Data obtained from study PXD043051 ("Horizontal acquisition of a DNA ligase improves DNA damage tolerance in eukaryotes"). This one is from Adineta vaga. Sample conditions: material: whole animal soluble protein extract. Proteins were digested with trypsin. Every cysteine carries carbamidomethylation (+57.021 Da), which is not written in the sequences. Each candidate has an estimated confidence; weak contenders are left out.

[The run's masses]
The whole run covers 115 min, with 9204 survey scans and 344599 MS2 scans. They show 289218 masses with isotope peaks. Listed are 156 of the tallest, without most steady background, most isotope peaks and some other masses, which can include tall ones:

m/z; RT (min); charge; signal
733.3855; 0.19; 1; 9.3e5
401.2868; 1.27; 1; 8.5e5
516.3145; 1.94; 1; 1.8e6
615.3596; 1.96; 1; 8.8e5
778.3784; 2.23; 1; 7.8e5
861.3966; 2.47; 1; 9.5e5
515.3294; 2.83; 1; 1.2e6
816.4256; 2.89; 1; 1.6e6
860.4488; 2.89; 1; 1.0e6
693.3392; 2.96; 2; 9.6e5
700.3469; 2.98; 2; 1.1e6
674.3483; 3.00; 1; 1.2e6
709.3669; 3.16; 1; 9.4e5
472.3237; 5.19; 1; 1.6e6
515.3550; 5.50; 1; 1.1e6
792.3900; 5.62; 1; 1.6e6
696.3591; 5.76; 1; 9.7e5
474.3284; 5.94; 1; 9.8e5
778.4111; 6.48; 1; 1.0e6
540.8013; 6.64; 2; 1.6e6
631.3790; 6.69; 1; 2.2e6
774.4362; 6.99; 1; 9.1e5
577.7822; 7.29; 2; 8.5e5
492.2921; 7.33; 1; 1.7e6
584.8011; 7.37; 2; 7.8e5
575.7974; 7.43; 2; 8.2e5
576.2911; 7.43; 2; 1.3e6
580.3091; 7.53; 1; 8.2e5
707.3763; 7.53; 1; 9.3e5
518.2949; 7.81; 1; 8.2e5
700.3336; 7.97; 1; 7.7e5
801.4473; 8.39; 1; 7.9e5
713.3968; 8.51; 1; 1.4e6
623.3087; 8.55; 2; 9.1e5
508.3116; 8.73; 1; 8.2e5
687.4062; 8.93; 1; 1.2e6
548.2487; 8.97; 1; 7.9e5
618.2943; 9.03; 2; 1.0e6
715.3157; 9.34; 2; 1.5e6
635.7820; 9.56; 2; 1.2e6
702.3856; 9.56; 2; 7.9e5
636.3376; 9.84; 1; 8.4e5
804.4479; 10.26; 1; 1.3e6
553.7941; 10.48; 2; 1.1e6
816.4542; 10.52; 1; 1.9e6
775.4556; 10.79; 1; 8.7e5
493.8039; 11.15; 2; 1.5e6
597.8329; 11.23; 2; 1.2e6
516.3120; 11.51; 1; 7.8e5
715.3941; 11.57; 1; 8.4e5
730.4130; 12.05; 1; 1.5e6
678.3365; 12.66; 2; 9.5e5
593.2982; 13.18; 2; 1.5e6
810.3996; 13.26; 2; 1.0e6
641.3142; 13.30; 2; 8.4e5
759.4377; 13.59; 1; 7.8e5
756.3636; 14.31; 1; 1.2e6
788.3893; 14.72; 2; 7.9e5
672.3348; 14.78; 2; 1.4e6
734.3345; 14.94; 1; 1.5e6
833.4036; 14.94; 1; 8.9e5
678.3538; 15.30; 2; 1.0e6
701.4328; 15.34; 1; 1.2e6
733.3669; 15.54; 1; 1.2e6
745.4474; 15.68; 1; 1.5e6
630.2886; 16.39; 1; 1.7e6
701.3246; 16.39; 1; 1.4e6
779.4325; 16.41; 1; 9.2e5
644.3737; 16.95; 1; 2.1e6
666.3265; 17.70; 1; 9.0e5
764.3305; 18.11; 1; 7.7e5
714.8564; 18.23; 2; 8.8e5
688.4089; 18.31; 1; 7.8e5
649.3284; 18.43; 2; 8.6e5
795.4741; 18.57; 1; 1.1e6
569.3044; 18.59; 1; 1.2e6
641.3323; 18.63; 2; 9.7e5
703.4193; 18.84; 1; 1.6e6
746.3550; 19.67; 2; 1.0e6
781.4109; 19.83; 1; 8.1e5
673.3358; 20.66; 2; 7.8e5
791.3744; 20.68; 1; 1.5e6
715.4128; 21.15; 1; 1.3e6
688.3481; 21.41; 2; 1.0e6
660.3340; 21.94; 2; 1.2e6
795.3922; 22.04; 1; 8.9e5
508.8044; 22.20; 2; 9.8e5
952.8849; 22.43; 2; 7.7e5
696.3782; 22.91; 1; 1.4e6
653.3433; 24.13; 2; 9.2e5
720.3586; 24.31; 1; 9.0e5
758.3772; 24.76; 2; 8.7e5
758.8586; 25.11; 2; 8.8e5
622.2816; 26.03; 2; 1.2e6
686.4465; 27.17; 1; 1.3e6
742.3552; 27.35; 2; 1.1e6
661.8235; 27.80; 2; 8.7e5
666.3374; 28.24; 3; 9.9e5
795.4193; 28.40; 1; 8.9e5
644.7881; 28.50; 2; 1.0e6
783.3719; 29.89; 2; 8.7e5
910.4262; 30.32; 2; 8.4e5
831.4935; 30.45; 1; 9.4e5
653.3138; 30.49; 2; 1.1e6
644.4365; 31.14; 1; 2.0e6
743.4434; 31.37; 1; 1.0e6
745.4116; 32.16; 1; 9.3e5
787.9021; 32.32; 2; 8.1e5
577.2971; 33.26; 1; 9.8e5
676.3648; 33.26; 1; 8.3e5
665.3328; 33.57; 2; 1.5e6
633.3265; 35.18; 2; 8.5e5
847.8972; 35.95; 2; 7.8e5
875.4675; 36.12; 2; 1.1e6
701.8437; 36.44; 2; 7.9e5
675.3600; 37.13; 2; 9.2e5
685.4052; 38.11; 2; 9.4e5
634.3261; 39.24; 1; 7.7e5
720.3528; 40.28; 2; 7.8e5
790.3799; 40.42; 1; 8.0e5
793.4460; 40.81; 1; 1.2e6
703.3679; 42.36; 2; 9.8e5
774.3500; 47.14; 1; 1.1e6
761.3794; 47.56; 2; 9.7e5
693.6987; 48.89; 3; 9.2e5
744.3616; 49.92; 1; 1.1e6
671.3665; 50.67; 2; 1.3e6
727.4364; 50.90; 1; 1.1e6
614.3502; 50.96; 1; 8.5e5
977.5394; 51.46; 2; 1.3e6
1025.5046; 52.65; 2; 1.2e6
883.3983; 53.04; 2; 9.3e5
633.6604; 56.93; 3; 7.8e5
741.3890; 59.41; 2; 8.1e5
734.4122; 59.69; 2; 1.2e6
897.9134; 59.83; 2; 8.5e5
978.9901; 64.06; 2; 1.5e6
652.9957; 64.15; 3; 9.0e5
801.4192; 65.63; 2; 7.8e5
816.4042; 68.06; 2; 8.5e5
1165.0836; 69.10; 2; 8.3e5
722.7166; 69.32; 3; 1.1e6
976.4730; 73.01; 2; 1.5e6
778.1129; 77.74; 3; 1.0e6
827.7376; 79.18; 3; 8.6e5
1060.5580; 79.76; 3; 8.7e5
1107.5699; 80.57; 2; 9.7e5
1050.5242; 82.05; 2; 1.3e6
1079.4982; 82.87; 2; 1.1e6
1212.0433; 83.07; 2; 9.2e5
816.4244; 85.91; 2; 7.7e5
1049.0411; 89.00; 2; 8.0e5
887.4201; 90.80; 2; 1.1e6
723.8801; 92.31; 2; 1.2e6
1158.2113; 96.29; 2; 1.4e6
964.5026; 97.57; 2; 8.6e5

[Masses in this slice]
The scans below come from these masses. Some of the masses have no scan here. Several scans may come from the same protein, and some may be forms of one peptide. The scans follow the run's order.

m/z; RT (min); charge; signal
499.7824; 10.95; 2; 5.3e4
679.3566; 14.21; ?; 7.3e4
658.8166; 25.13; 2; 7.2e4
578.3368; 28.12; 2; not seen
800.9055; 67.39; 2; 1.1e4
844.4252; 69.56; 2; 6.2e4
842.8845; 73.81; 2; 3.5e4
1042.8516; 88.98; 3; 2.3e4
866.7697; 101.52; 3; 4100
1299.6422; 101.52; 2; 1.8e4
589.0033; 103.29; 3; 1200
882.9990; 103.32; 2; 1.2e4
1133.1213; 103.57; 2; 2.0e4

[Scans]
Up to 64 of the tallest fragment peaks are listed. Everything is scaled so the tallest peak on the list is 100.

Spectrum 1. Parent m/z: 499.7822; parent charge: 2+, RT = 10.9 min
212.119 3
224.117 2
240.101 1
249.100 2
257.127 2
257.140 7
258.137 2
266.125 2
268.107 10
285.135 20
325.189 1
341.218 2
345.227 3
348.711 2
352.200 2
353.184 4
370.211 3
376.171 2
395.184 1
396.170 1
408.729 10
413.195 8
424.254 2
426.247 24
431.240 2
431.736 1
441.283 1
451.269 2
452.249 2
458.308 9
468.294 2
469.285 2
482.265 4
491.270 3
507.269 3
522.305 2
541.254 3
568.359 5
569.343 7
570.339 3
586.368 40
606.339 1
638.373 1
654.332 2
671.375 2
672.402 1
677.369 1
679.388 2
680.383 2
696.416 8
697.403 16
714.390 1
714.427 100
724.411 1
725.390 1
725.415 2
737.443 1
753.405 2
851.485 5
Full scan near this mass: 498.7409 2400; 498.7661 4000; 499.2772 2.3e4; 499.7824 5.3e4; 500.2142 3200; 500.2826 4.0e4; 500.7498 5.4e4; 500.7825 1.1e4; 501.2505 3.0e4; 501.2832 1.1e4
Leading candidate: FHQQLVAR (secure, 99%)
Source protein: Tryptophan 2,3-dioxygenase (EDS130_LOCUS26022, A0A814HE34, Adineta ricciae)
Peak annotations: 345.227 y3+, 458.308 y4+, 586.368 y5+, 714.427 y6+, 851.485 y7+, 426.247 y7++, 285.135 b2+, 413.195 b3+, 541.254 b4+, 654.332 b5+, 753.405 b6+, 441.283 y4-NH3+, 569.343 y5-NH3+, 697.403 y6-NH3+, 395.184 b3-H2O+, 396.170 b3-NH3+, 257.140 a2+, 725.415 a6+, 491.270 precursor-NH3++, 257.127 QQ internal, 266.125 HQ internal, 341.218 QLV internal, 370.211 QQL internal, 507.269 HQQL internal

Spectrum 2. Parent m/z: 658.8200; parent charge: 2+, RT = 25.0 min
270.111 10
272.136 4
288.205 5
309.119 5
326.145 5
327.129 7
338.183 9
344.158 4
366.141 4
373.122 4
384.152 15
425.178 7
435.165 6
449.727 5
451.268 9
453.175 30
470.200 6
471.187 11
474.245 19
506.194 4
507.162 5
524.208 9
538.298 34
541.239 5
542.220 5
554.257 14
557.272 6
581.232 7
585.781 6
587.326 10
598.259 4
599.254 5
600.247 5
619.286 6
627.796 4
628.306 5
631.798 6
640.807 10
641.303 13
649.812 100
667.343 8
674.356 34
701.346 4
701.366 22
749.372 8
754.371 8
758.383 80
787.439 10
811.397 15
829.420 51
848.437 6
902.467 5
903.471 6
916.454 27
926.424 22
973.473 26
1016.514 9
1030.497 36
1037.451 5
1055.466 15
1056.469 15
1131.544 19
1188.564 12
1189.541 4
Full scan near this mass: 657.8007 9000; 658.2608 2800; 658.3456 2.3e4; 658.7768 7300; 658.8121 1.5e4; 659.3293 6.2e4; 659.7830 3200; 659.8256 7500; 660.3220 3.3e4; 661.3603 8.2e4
Leading candidate: QGTGGSAGYSYLR (secure, 99%)
Source protein: Tryptophan 2,3-dioxygenase (EDS130_LOCUS26022, A0A814HE34, Adineta ricciae)
Peak annotations: 288.205 y2+, 451.268 y3+, 538.298 y4+, 701.366 y5+, 758.383 y6+, 829.420 y7+, 916.454 y8+, 973.473 y9+, 1030.497 y10+, 1131.544 y11+, 1188.564 y12+, 344.158 b4+, 449.727 y8-H2O++, 557.272 y11-H2O++, 585.781 y12-H2O++, 270.111 b3-NH3+, 326.145 b4-H2O+, 327.129 b4-NH3+, 384.152 b5-NH3+, 470.200 b6-H2O+, 471.187 b6-NH3+, 541.239 b7-H2O+, 542.220 b7-NH3+, 598.259 b8-H2O+, 649.812 precursor-H2O++
Probable co-eluting peptide: AETNDLSIANNR (2+, m/z 659.32): 474.245 y4+, 587.326 y5+, 674.356 y6+, 787.439 y7+, 902.467 y8+, 1016.514 y9+

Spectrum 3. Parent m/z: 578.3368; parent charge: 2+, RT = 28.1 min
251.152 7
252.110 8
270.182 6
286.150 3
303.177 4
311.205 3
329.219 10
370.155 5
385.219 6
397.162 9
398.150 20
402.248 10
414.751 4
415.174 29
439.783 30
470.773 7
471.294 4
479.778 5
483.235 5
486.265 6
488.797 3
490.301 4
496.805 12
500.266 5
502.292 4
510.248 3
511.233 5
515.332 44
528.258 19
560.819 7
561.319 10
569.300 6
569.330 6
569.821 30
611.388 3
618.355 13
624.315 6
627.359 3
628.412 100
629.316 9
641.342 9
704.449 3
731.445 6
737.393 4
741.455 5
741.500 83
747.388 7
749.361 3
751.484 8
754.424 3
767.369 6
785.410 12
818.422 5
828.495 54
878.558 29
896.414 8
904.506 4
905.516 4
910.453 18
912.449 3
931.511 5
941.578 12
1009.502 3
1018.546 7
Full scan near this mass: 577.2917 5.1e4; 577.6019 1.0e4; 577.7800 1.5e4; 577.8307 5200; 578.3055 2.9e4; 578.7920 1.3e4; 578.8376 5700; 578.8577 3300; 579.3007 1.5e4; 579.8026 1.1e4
Leading candidate: YNHLILVQR (secure, 99%)
Source protein: Tryptophan 2,3-dioxygenase (EDS130_LOCUS26022, A0A814HE34, Adineta ricciae)
Peak annotations: 303.177 y2+, 402.248 y3+, 515.332 y4+, 628.412 y5+, 741.500 y6+, 878.558 y7+, 439.783 y7++, 496.805 y8++, 415.174 b3+, 528.258 b4+, 641.342 b5+, 754.424 b6+, 286.150 y2-NH3+, 385.219 y3-NH3+, 611.388 y5-NH3+, 397.162 b3-H2O+, 398.150 b3-NH3+, 510.248 b4-H2O+, 511.233 b4-NH3+, 624.315 b5-NH3+, 737.393 b6-NH3+, 500.266 a4+, 569.330 precursor-H2O++, 569.821 precursor-NH3++, 251.152 HL internal, 252.110 NH internal

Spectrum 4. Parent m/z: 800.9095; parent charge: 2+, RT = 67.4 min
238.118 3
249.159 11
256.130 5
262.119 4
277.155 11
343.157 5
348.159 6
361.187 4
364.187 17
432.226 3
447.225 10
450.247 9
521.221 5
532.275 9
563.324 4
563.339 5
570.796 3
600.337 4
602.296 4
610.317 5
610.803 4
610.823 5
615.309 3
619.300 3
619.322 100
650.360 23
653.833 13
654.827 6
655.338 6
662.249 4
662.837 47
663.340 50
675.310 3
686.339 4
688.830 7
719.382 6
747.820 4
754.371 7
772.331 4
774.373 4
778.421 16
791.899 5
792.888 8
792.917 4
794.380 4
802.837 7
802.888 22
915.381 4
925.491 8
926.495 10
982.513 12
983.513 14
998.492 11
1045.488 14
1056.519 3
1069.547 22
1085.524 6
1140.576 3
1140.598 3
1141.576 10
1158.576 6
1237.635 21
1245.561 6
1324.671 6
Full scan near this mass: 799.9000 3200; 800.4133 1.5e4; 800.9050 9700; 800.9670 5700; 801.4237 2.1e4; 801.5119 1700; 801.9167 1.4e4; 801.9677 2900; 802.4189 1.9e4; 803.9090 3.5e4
Leading candidate: YLSPASGFQSLQFR (secure, 99%)
Source protein: Tryptophan 2,3-dioxygenase (EDS130_LOCUS26022, A0A814HE34, Adineta ricciae)
Peak annotations: 450.247 y3+, 563.324 y4+, 650.360 y5+, 778.421 y6+, 925.491 y7+, 982.513 y8+, 1069.547 y9+, 1140.576 y10+, 570.796 y10++, 1237.635 y11+, 619.322 y11++, 1324.671 y12+, 662.837 y12++, 719.382 y13++, 277.155 b2+, 364.187 b3+, 532.275 b5+, 610.317 y11-H2O++, 610.803 y11-NH3++, 653.833 y12-H2O++, 249.159 a2+, 791.899 precursor-H2O++, 238.118 SPA-H2O internal, 256.130 SPA internal, 610.823 y11-H2O++ iso1, 663.340 y12++ iso1, 983.513 y8+ iso1

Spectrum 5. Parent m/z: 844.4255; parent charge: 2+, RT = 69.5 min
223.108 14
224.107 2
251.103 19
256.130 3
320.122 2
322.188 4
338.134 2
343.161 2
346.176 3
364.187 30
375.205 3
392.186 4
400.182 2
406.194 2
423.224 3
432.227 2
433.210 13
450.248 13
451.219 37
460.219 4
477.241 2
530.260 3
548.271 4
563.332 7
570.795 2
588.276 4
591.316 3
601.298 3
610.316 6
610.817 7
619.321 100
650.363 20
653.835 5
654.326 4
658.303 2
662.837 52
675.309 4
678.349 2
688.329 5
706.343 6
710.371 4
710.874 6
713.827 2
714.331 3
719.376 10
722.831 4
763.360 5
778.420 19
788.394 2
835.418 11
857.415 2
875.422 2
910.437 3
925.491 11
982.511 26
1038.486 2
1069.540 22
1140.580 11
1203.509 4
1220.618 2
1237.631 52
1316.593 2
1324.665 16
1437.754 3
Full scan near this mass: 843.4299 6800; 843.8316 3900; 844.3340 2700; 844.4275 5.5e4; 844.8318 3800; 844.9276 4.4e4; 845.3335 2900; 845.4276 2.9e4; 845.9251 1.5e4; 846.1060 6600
Compared with scan 4, the neutral mass is about 87.03 Da heavier. Shared peaks include that scan's y8+, y9+, y10+, y10++, y11+, y12+, y12++ and y13++. Shifted by that mass: that scan's b2+ to 364.187 (b3+ here), b3+ to 451.219 (b4+ here).
Leading candidate: SYLSPASGFQSLQFR (secure, 99%)
Source protein: Tryptophan 2,3-dioxygenase (EDS130_LOCUS26022, A0A814HE34, Adineta ricciae)
Peak annotations: 322.188 y2+, 450.248 y3+, 563.332 y4+, 650.363 y5+, 778.420 y6+, 925.491 y7+, 982.511 y8+, 1069.540 y9+, 1140.580 y10+, 570.795 y10++, 1237.631 y11+, 1324.665 y12+, 662.837 y12++, 1437.754 y13+, 719.376 y13++, 251.103 b2+, 364.187 b3+, 451.219 b4+, 548.271 b5+, 706.343 b7+, 763.360 b8+, 910.437 b9+, 1038.486 b10+, 610.316 y11-H2O++, 653.835 y12-H2O++, 654.326 y12-NH3++, 710.371 y13-H2O++, 710.874 y13-NH3++, 346.176 b3-H2O+, 433.210 b4-H2O+, 530.260 b5-H2O+, 601.298 b6-H2O+, 688.329 b7-H2O+, 223.108 a2+, 423.224 a4+, 678.349 a7+, 835.418 precursor-H2O++, 256.130 SPA internal, 343.161 SPAS internal, 460.219 PASGF internal, 588.276 PASGFQ internal, 610.817 y11-H2O++ iso1

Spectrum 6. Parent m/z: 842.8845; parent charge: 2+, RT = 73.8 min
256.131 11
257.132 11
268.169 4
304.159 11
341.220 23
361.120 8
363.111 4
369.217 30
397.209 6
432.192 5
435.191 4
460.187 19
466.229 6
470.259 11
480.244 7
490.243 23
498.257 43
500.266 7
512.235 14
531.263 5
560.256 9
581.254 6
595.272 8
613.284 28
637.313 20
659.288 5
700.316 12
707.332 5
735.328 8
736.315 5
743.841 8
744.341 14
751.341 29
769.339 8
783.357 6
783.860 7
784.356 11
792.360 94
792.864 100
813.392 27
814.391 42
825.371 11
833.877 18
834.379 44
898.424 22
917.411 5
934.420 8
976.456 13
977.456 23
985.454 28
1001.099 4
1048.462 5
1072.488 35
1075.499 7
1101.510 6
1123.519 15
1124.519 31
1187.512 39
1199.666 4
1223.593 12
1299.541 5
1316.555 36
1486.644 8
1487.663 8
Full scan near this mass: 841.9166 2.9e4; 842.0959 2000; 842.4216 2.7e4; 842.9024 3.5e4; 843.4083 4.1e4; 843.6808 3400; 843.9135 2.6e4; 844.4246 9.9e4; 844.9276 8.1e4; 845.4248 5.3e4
Leading candidate: TPGLEDSSFNFWER (secure, 99%)
Source protein: Tryptophan 2,3-dioxygenase (EDS130_LOCUS26022, A0A814HE34, Adineta ricciae)
Peak annotations: 304.159 y2+, 490.243 y3+, 637.313 y4+, 898.424 y6+, 985.454 y7+, 1072.488 y8+, 1187.512 y9+, 1316.555 y10+, 743.841 y12++, 792.360 y13++, 256.131 b3+, 369.217 b4+, 498.257 b5+, 613.284 b6+, 700.316 b7+, 934.420 b9+, 1048.462 b10+, 1299.541 y10-NH3+, 735.328 y12-NH3++, 783.357 y13-H2O++, 480.244 b5-H2O+, 595.272 b6-H2O+, 769.339 b8-H2O+, 341.220 a4+, 470.259 a5+, 833.877 precursor-H2O++, 834.379 precursor-NH3++, 397.209 PGLE internal, 512.235 PGLED internal, 783.860 y13-H2O++ iso1, 784.356 y13-H2O++ iso2, 792.864 y13++ iso1

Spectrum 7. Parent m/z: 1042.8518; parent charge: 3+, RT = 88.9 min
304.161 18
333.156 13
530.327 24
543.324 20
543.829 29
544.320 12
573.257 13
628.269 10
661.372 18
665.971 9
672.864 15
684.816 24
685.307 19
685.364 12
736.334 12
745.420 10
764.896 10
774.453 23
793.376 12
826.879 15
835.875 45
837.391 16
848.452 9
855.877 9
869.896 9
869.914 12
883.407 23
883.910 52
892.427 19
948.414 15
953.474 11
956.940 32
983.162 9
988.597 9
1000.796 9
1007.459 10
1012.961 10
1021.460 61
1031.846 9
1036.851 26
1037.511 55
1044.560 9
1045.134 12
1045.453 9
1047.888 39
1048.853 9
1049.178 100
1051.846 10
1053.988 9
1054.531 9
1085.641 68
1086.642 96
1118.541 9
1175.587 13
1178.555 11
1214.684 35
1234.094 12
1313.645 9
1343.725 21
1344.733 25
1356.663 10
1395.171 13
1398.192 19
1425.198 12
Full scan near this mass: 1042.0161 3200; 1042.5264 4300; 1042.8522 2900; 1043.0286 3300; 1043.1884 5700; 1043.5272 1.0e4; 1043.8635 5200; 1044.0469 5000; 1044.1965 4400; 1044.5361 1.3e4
Leading candidate: NAFPSLHEQTELTS[+27.9949]SLEEPTLLMLIER (outside chance, 10%) / NAFPSLHEQTELTSS[+27.9949]LEEPTLLMLIER (outside chance, 10%) / NAFPSLHEQT[+27.9949]ELTSSLEEPTLLMLIER (outside chance, 10%) / NAFPSLHEQTELT[+27.9949]SSLEEPTLLMLIER (outside chance, 10%) / something unlisted (uncertain, 60%)
The site of the modification is ambiguous.
Source protein: Tryptophan 2,3-dioxygenase (EDS130_LOCUS26022, A0A814HE34, Adineta ricciae), if the peptide is right
Peak annotations (best match): 304.161 y2+, 530.327 y4+, 661.372 y5+, 774.453 y6+, 988.597 y8+, 1085.641 y9+, 543.324 y9++, 1214.684 y10+, 1343.725 y11+, 333.156 b3+, 835.875 b15++, 892.427 b16++, 956.940 b17++, 1021.460 b18++, 1007.459 b9-NH3+, 826.879 b15-H2O++, 883.910 b16-NH3++, 1012.961 b18-NH3++, 1036.851 precursor-H2O+++, 1344.733 y11+ iso1

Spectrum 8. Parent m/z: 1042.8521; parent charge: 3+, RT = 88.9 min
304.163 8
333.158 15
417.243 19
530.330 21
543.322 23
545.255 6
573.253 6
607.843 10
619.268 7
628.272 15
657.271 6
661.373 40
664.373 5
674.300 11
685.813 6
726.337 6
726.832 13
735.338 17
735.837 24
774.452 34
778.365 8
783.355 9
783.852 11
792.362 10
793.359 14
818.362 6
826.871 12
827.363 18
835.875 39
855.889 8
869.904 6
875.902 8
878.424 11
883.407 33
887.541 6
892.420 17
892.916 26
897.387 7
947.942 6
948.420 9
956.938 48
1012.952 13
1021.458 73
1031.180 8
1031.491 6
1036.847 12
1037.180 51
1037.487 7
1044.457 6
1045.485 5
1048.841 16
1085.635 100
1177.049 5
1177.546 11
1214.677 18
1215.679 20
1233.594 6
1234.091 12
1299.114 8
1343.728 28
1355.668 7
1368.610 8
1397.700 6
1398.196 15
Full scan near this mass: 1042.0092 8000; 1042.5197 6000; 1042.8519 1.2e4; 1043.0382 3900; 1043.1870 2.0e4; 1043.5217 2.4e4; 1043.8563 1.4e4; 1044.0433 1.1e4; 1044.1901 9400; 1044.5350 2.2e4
Leading candidate: NAFPSLHEQTELTSS[+27.9949]LEEPTLLMLIER (outside chance, 10%) / NAFPSLHEQTELTS[+27.9949]SLEEPTLLMLIER (outside chance, 10%) / NAFPSLHEQTELT[+27.9949]SSLEEPTLLMLIER (outside chance, 5%) / NAFPSLHEQT[+27.9949]ELTSSLEEPTLLMLIER (outside chance, 5%) / something unlisted (favoured, 70%)
The site of the modification is ambiguous.
Source protein: Tryptophan 2,3-dioxygenase (EDS130_LOCUS26022, A0A814HE34, Adineta ricciae), if the peptide is right
Peak annotations (best match): 304.163 y2+, 417.243 y3+, 530.330 y4+, 661.373 y5+, 774.452 y6+, 887.541 y7+, 1085.635 y9+, 543.322 y9++, 1214.677 y10+, 607.843 y10++, 1343.728 y11+, 1397.700 y24++, 333.158 b3+, 778.365 b14++, 835.875 b15++, 892.420 b16++, 956.938 b17++, 1021.458 b18++, 1177.049 b21++, 1233.594 b22++, 1299.114 b23++, 1355.668 b24++, 878.424 b8-H2O+, 619.268 b11-NH3++, 726.337 b13-NH3++, 826.871 b15-H2O++, 827.363 b15-NH3++, 883.407 b16-H2O++, 947.942 b17-H2O++, 948.420 b17-NH3++, 1012.952 b18-NH3++, 1036.847 precursor-H2O+++, 1037.180 precursor-NH3+++, 892.916 b16++ iso1, 1177.546 b21++ iso1, 1215.679 y10+ iso1, 1234.091 b22++ iso1, 1398.196 y24++ iso1

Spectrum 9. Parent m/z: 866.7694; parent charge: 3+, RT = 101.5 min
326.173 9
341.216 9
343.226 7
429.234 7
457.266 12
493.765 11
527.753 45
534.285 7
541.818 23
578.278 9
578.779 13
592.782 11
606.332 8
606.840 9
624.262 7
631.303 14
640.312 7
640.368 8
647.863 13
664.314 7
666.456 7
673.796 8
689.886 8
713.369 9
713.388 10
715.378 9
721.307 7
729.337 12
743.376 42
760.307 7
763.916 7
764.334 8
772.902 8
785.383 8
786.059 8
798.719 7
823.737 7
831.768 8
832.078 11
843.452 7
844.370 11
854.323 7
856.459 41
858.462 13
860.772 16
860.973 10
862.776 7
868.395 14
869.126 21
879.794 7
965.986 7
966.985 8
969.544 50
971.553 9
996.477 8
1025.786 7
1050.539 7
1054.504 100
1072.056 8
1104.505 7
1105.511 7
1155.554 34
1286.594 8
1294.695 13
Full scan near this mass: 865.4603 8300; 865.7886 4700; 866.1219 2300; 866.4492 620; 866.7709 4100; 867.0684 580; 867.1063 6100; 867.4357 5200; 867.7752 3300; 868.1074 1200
Leading candidate: LLCDQIIILETMTPLDFMEFR (probable, 90%)
Source protein: Tryptophan 2,3-dioxygenase (EDS130_LOCUS26022, A0A814HE34, Adineta ricciae)
Peak annotations: 729.337 y5+, 844.370 y6+, 1054.504 y8+, 527.753 y8++, 1155.554 y9+, 578.278 y9++, 1286.594 y10+, 743.376 b6+, 856.459 b7+, 969.544 b8+, 1294.695 b11-H2O+, 715.378 a6+, 860.772 precursor-H2O+++, 326.173 PLD internal, 457.266 ILET internal, 578.779 y9++ iso1

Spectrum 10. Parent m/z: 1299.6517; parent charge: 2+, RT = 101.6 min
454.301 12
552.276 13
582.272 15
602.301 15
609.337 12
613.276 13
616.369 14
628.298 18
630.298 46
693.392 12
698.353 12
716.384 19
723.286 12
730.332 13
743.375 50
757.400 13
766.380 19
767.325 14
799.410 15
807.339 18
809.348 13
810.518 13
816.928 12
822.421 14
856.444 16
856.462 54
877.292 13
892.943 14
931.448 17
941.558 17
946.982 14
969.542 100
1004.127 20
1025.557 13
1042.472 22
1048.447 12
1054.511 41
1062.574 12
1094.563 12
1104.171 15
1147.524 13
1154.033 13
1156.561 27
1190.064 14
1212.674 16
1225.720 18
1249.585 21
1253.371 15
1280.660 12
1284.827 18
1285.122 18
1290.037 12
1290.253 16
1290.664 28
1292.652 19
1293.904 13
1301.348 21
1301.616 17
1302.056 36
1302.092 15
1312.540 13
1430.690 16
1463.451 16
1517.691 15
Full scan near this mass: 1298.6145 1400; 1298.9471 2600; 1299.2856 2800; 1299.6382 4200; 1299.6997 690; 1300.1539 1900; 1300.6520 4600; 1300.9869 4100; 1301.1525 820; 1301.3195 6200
Same neutral mass as scan 9, at another charge and at about the same time. Shared peaks include scan 9's b6+, b7+, b8+ and y8+.
Leading candidate: LLCDQIIILETMTPLDFMEFR (probable, 90%)
Source protein: Tryptophan 2,3-dioxygenase (EDS130_LOCUS26022, A0A814HE34, Adineta ricciae)
Peak annotations: 582.272 y4+, 1054.511 y8+, 630.298 b5+, 743.375 b6+, 856.462 b7+, 969.542 b8+, 613.276 b5-NH3+, 602.301 a5+, 941.558 a8+, 1290.664 precursor-H2O++

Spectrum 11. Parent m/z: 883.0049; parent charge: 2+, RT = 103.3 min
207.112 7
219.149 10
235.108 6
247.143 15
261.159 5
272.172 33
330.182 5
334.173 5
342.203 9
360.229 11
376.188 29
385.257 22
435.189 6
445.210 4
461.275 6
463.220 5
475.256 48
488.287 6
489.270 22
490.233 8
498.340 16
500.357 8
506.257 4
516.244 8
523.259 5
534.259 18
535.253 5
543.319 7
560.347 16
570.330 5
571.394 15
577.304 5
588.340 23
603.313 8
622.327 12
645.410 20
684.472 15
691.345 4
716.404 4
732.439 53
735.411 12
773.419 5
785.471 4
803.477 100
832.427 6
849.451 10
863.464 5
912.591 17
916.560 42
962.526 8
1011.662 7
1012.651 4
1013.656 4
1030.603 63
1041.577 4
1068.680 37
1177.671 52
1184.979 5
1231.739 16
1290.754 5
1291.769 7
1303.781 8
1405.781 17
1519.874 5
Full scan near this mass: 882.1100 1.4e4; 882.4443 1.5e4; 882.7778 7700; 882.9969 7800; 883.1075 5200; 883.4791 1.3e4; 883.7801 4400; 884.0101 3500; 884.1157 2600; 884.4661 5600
Leading candidate: VFIDLFNLASFLIPR (secure, 99%)
Source protein: Tryptophan 2,3-dioxygenase (EDS130_LOCUS26022, A0A814HE34, Adineta ricciae)
Peak annotations: 272.172 y2+, 385.257 y3+, 498.340 y4+, 645.410 y5+, 732.439 y6+, 803.477 y7+, 916.560 y8+, 1030.603 y9+, 1177.671 y10+, 1290.754 y11+, 1405.781 y12+, 247.143 b2+, 360.229 b3+, 475.256 b4+, 588.340 b5+, 735.411 b6+, 849.451 b7+, 962.526 b8+, 785.471 y7-H2O+, 570.330 b5-H2O+, 832.427 b7-NH3+, 219.149 a2+, 560.347 a5+, 207.112 SF-CO internal, 235.108 SF internal, 261.159 FI internal, 342.203 IDL internal, 376.188 FID internal, 461.275 SFLI internal, 488.287 LFNL internal, 489.270 FIDL internal, 490.233 DLFN internal

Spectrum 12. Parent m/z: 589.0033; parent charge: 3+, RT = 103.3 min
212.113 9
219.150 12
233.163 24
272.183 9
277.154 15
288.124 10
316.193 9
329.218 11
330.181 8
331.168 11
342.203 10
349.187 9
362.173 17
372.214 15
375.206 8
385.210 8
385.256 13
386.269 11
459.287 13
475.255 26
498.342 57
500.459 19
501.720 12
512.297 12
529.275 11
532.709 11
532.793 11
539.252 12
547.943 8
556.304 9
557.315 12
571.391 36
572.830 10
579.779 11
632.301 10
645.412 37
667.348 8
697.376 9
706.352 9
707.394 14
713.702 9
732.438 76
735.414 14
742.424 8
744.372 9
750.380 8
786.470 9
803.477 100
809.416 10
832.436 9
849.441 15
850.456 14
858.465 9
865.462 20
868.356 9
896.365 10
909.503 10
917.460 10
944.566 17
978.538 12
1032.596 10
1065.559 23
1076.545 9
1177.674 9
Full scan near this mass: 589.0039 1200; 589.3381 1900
The same neutral mass as scan 11, in a different charge state and at about the same time. Recurring here: that scan's b6+, b7+, y3+, y4+, y5+, y6+, y7+ and y10+.
Leading candidate: VFIDLFNLASFLIPR (secure, 99%)
Source protein: Tryptophan 2,3-dioxygenase (EDS130_LOCUS26022, A0A814HE34, Adineta ricciae)
Peak annotations: 385.256 y3+, 498.342 y4+, 645.412 y5+, 732.438 y6+, 803.477 y7+, 1177.674 y10+, 475.255 b4+, 735.414 b6+, 849.441 b7+, 832.436 b7-NH3+, 219.150 a2+, 342.203 IDL internal, 375.206 LFN internal

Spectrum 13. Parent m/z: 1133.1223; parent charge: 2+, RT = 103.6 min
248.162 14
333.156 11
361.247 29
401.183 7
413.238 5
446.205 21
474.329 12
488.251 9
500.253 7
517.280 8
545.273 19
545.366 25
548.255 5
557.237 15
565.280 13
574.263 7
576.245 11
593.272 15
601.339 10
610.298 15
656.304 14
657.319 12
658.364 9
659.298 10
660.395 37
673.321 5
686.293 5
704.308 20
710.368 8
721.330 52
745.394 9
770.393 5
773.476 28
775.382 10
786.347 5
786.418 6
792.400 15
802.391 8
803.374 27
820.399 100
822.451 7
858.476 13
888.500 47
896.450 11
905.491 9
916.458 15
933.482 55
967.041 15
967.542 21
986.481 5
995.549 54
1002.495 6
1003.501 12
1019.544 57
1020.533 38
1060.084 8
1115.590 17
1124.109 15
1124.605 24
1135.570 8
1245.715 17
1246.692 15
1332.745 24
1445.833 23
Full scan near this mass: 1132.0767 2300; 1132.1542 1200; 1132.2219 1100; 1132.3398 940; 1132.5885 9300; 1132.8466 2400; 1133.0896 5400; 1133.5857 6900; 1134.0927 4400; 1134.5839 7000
Leading candidate: FQGPYQILSLLMDVDALITK (probable, 90%)
Source protein: Tryptophan 2,3-dioxygenase (EDS130_LOCUS26022, A0A814HE34, Adineta ricciae)
Peak annotations: 248.162 y2+, 361.247 y3+, 474.329 y4+, 545.366 y5+, 660.395 y6+, 967.041 y17++, 995.549 y18++, 333.156 b3+, 593.272 b5+, 721.330 b6+, 576.245 b5-NH3+, 704.308 b6-NH3+, 565.280 a5+, 1124.109 precursor-H2O++, 1124.605 precursor-NH3++, 413.238 DALI internal, 446.205 QGPY internal, 967.542 y17++ iso1

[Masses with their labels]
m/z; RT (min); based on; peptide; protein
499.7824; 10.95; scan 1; FHQQLVAR; Tryptophan 2,3-dioxygenase (A0A814HE34)
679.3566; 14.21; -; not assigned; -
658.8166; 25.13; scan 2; QGTGGSAGYSYLR; Tryptophan 2,3-dioxygenase (A0A814HE34)
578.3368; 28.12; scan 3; YNHLILVQR; Tryptophan 2,3-dioxygenase (A0A814HE34)
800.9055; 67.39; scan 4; YLSPASGFQSLQFR; Tryptophan 2,3-dioxygenase (A0A814HE34)
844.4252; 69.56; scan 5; SYLSPASGFQSLQFR; Tryptophan 2,3-dioxygenase (A0A814HE34)
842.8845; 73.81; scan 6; TPGLEDSSFNFWER; Tryptophan 2,3-dioxygenase (A0A814HE34)
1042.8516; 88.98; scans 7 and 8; NAFPSLHEQTELTS[+27.9949]SLEEPTLLMLIER (only a guess); Tryptophan 2,3-dioxygenase (A0A814HE34), if the peptide is right
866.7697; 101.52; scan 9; LLCDQIIILETMTPLDFMEFR; Tryptophan 2,3-dioxygenase (A0A814HE34)
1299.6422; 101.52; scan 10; LLCDQIIILETMTPLDFMEFR; Tryptophan 2,3-dioxygenase (A0A814HE34)
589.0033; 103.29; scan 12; VFIDLFNLASFLIPR; Tryptophan 2,3-dioxygenase (A0A814HE34)
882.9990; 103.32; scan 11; VFIDLFNLASFLIPR; Tryptophan 2,3-dioxygenase (A0A814HE34)
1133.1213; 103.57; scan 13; FQGPYQILSLLMDVDALITK; Tryptophan 2,3-dioxygenase (A0A814HE34)

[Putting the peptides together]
- Scans 1, 2, 3, 4, 5, 6, 9, 10, 11, 12 and 13: 9 peptides of Tryptophan 2,3-dioxygenase (EDS130_LOCUS26022, A0A814HE34, Adineta ricciae). These scans cover residues 148-183, 237-250, 297-304, 329-348, 351-359, 365-377 and 386-400 of its 458 residues. Scans 7 and 8 may belong here too.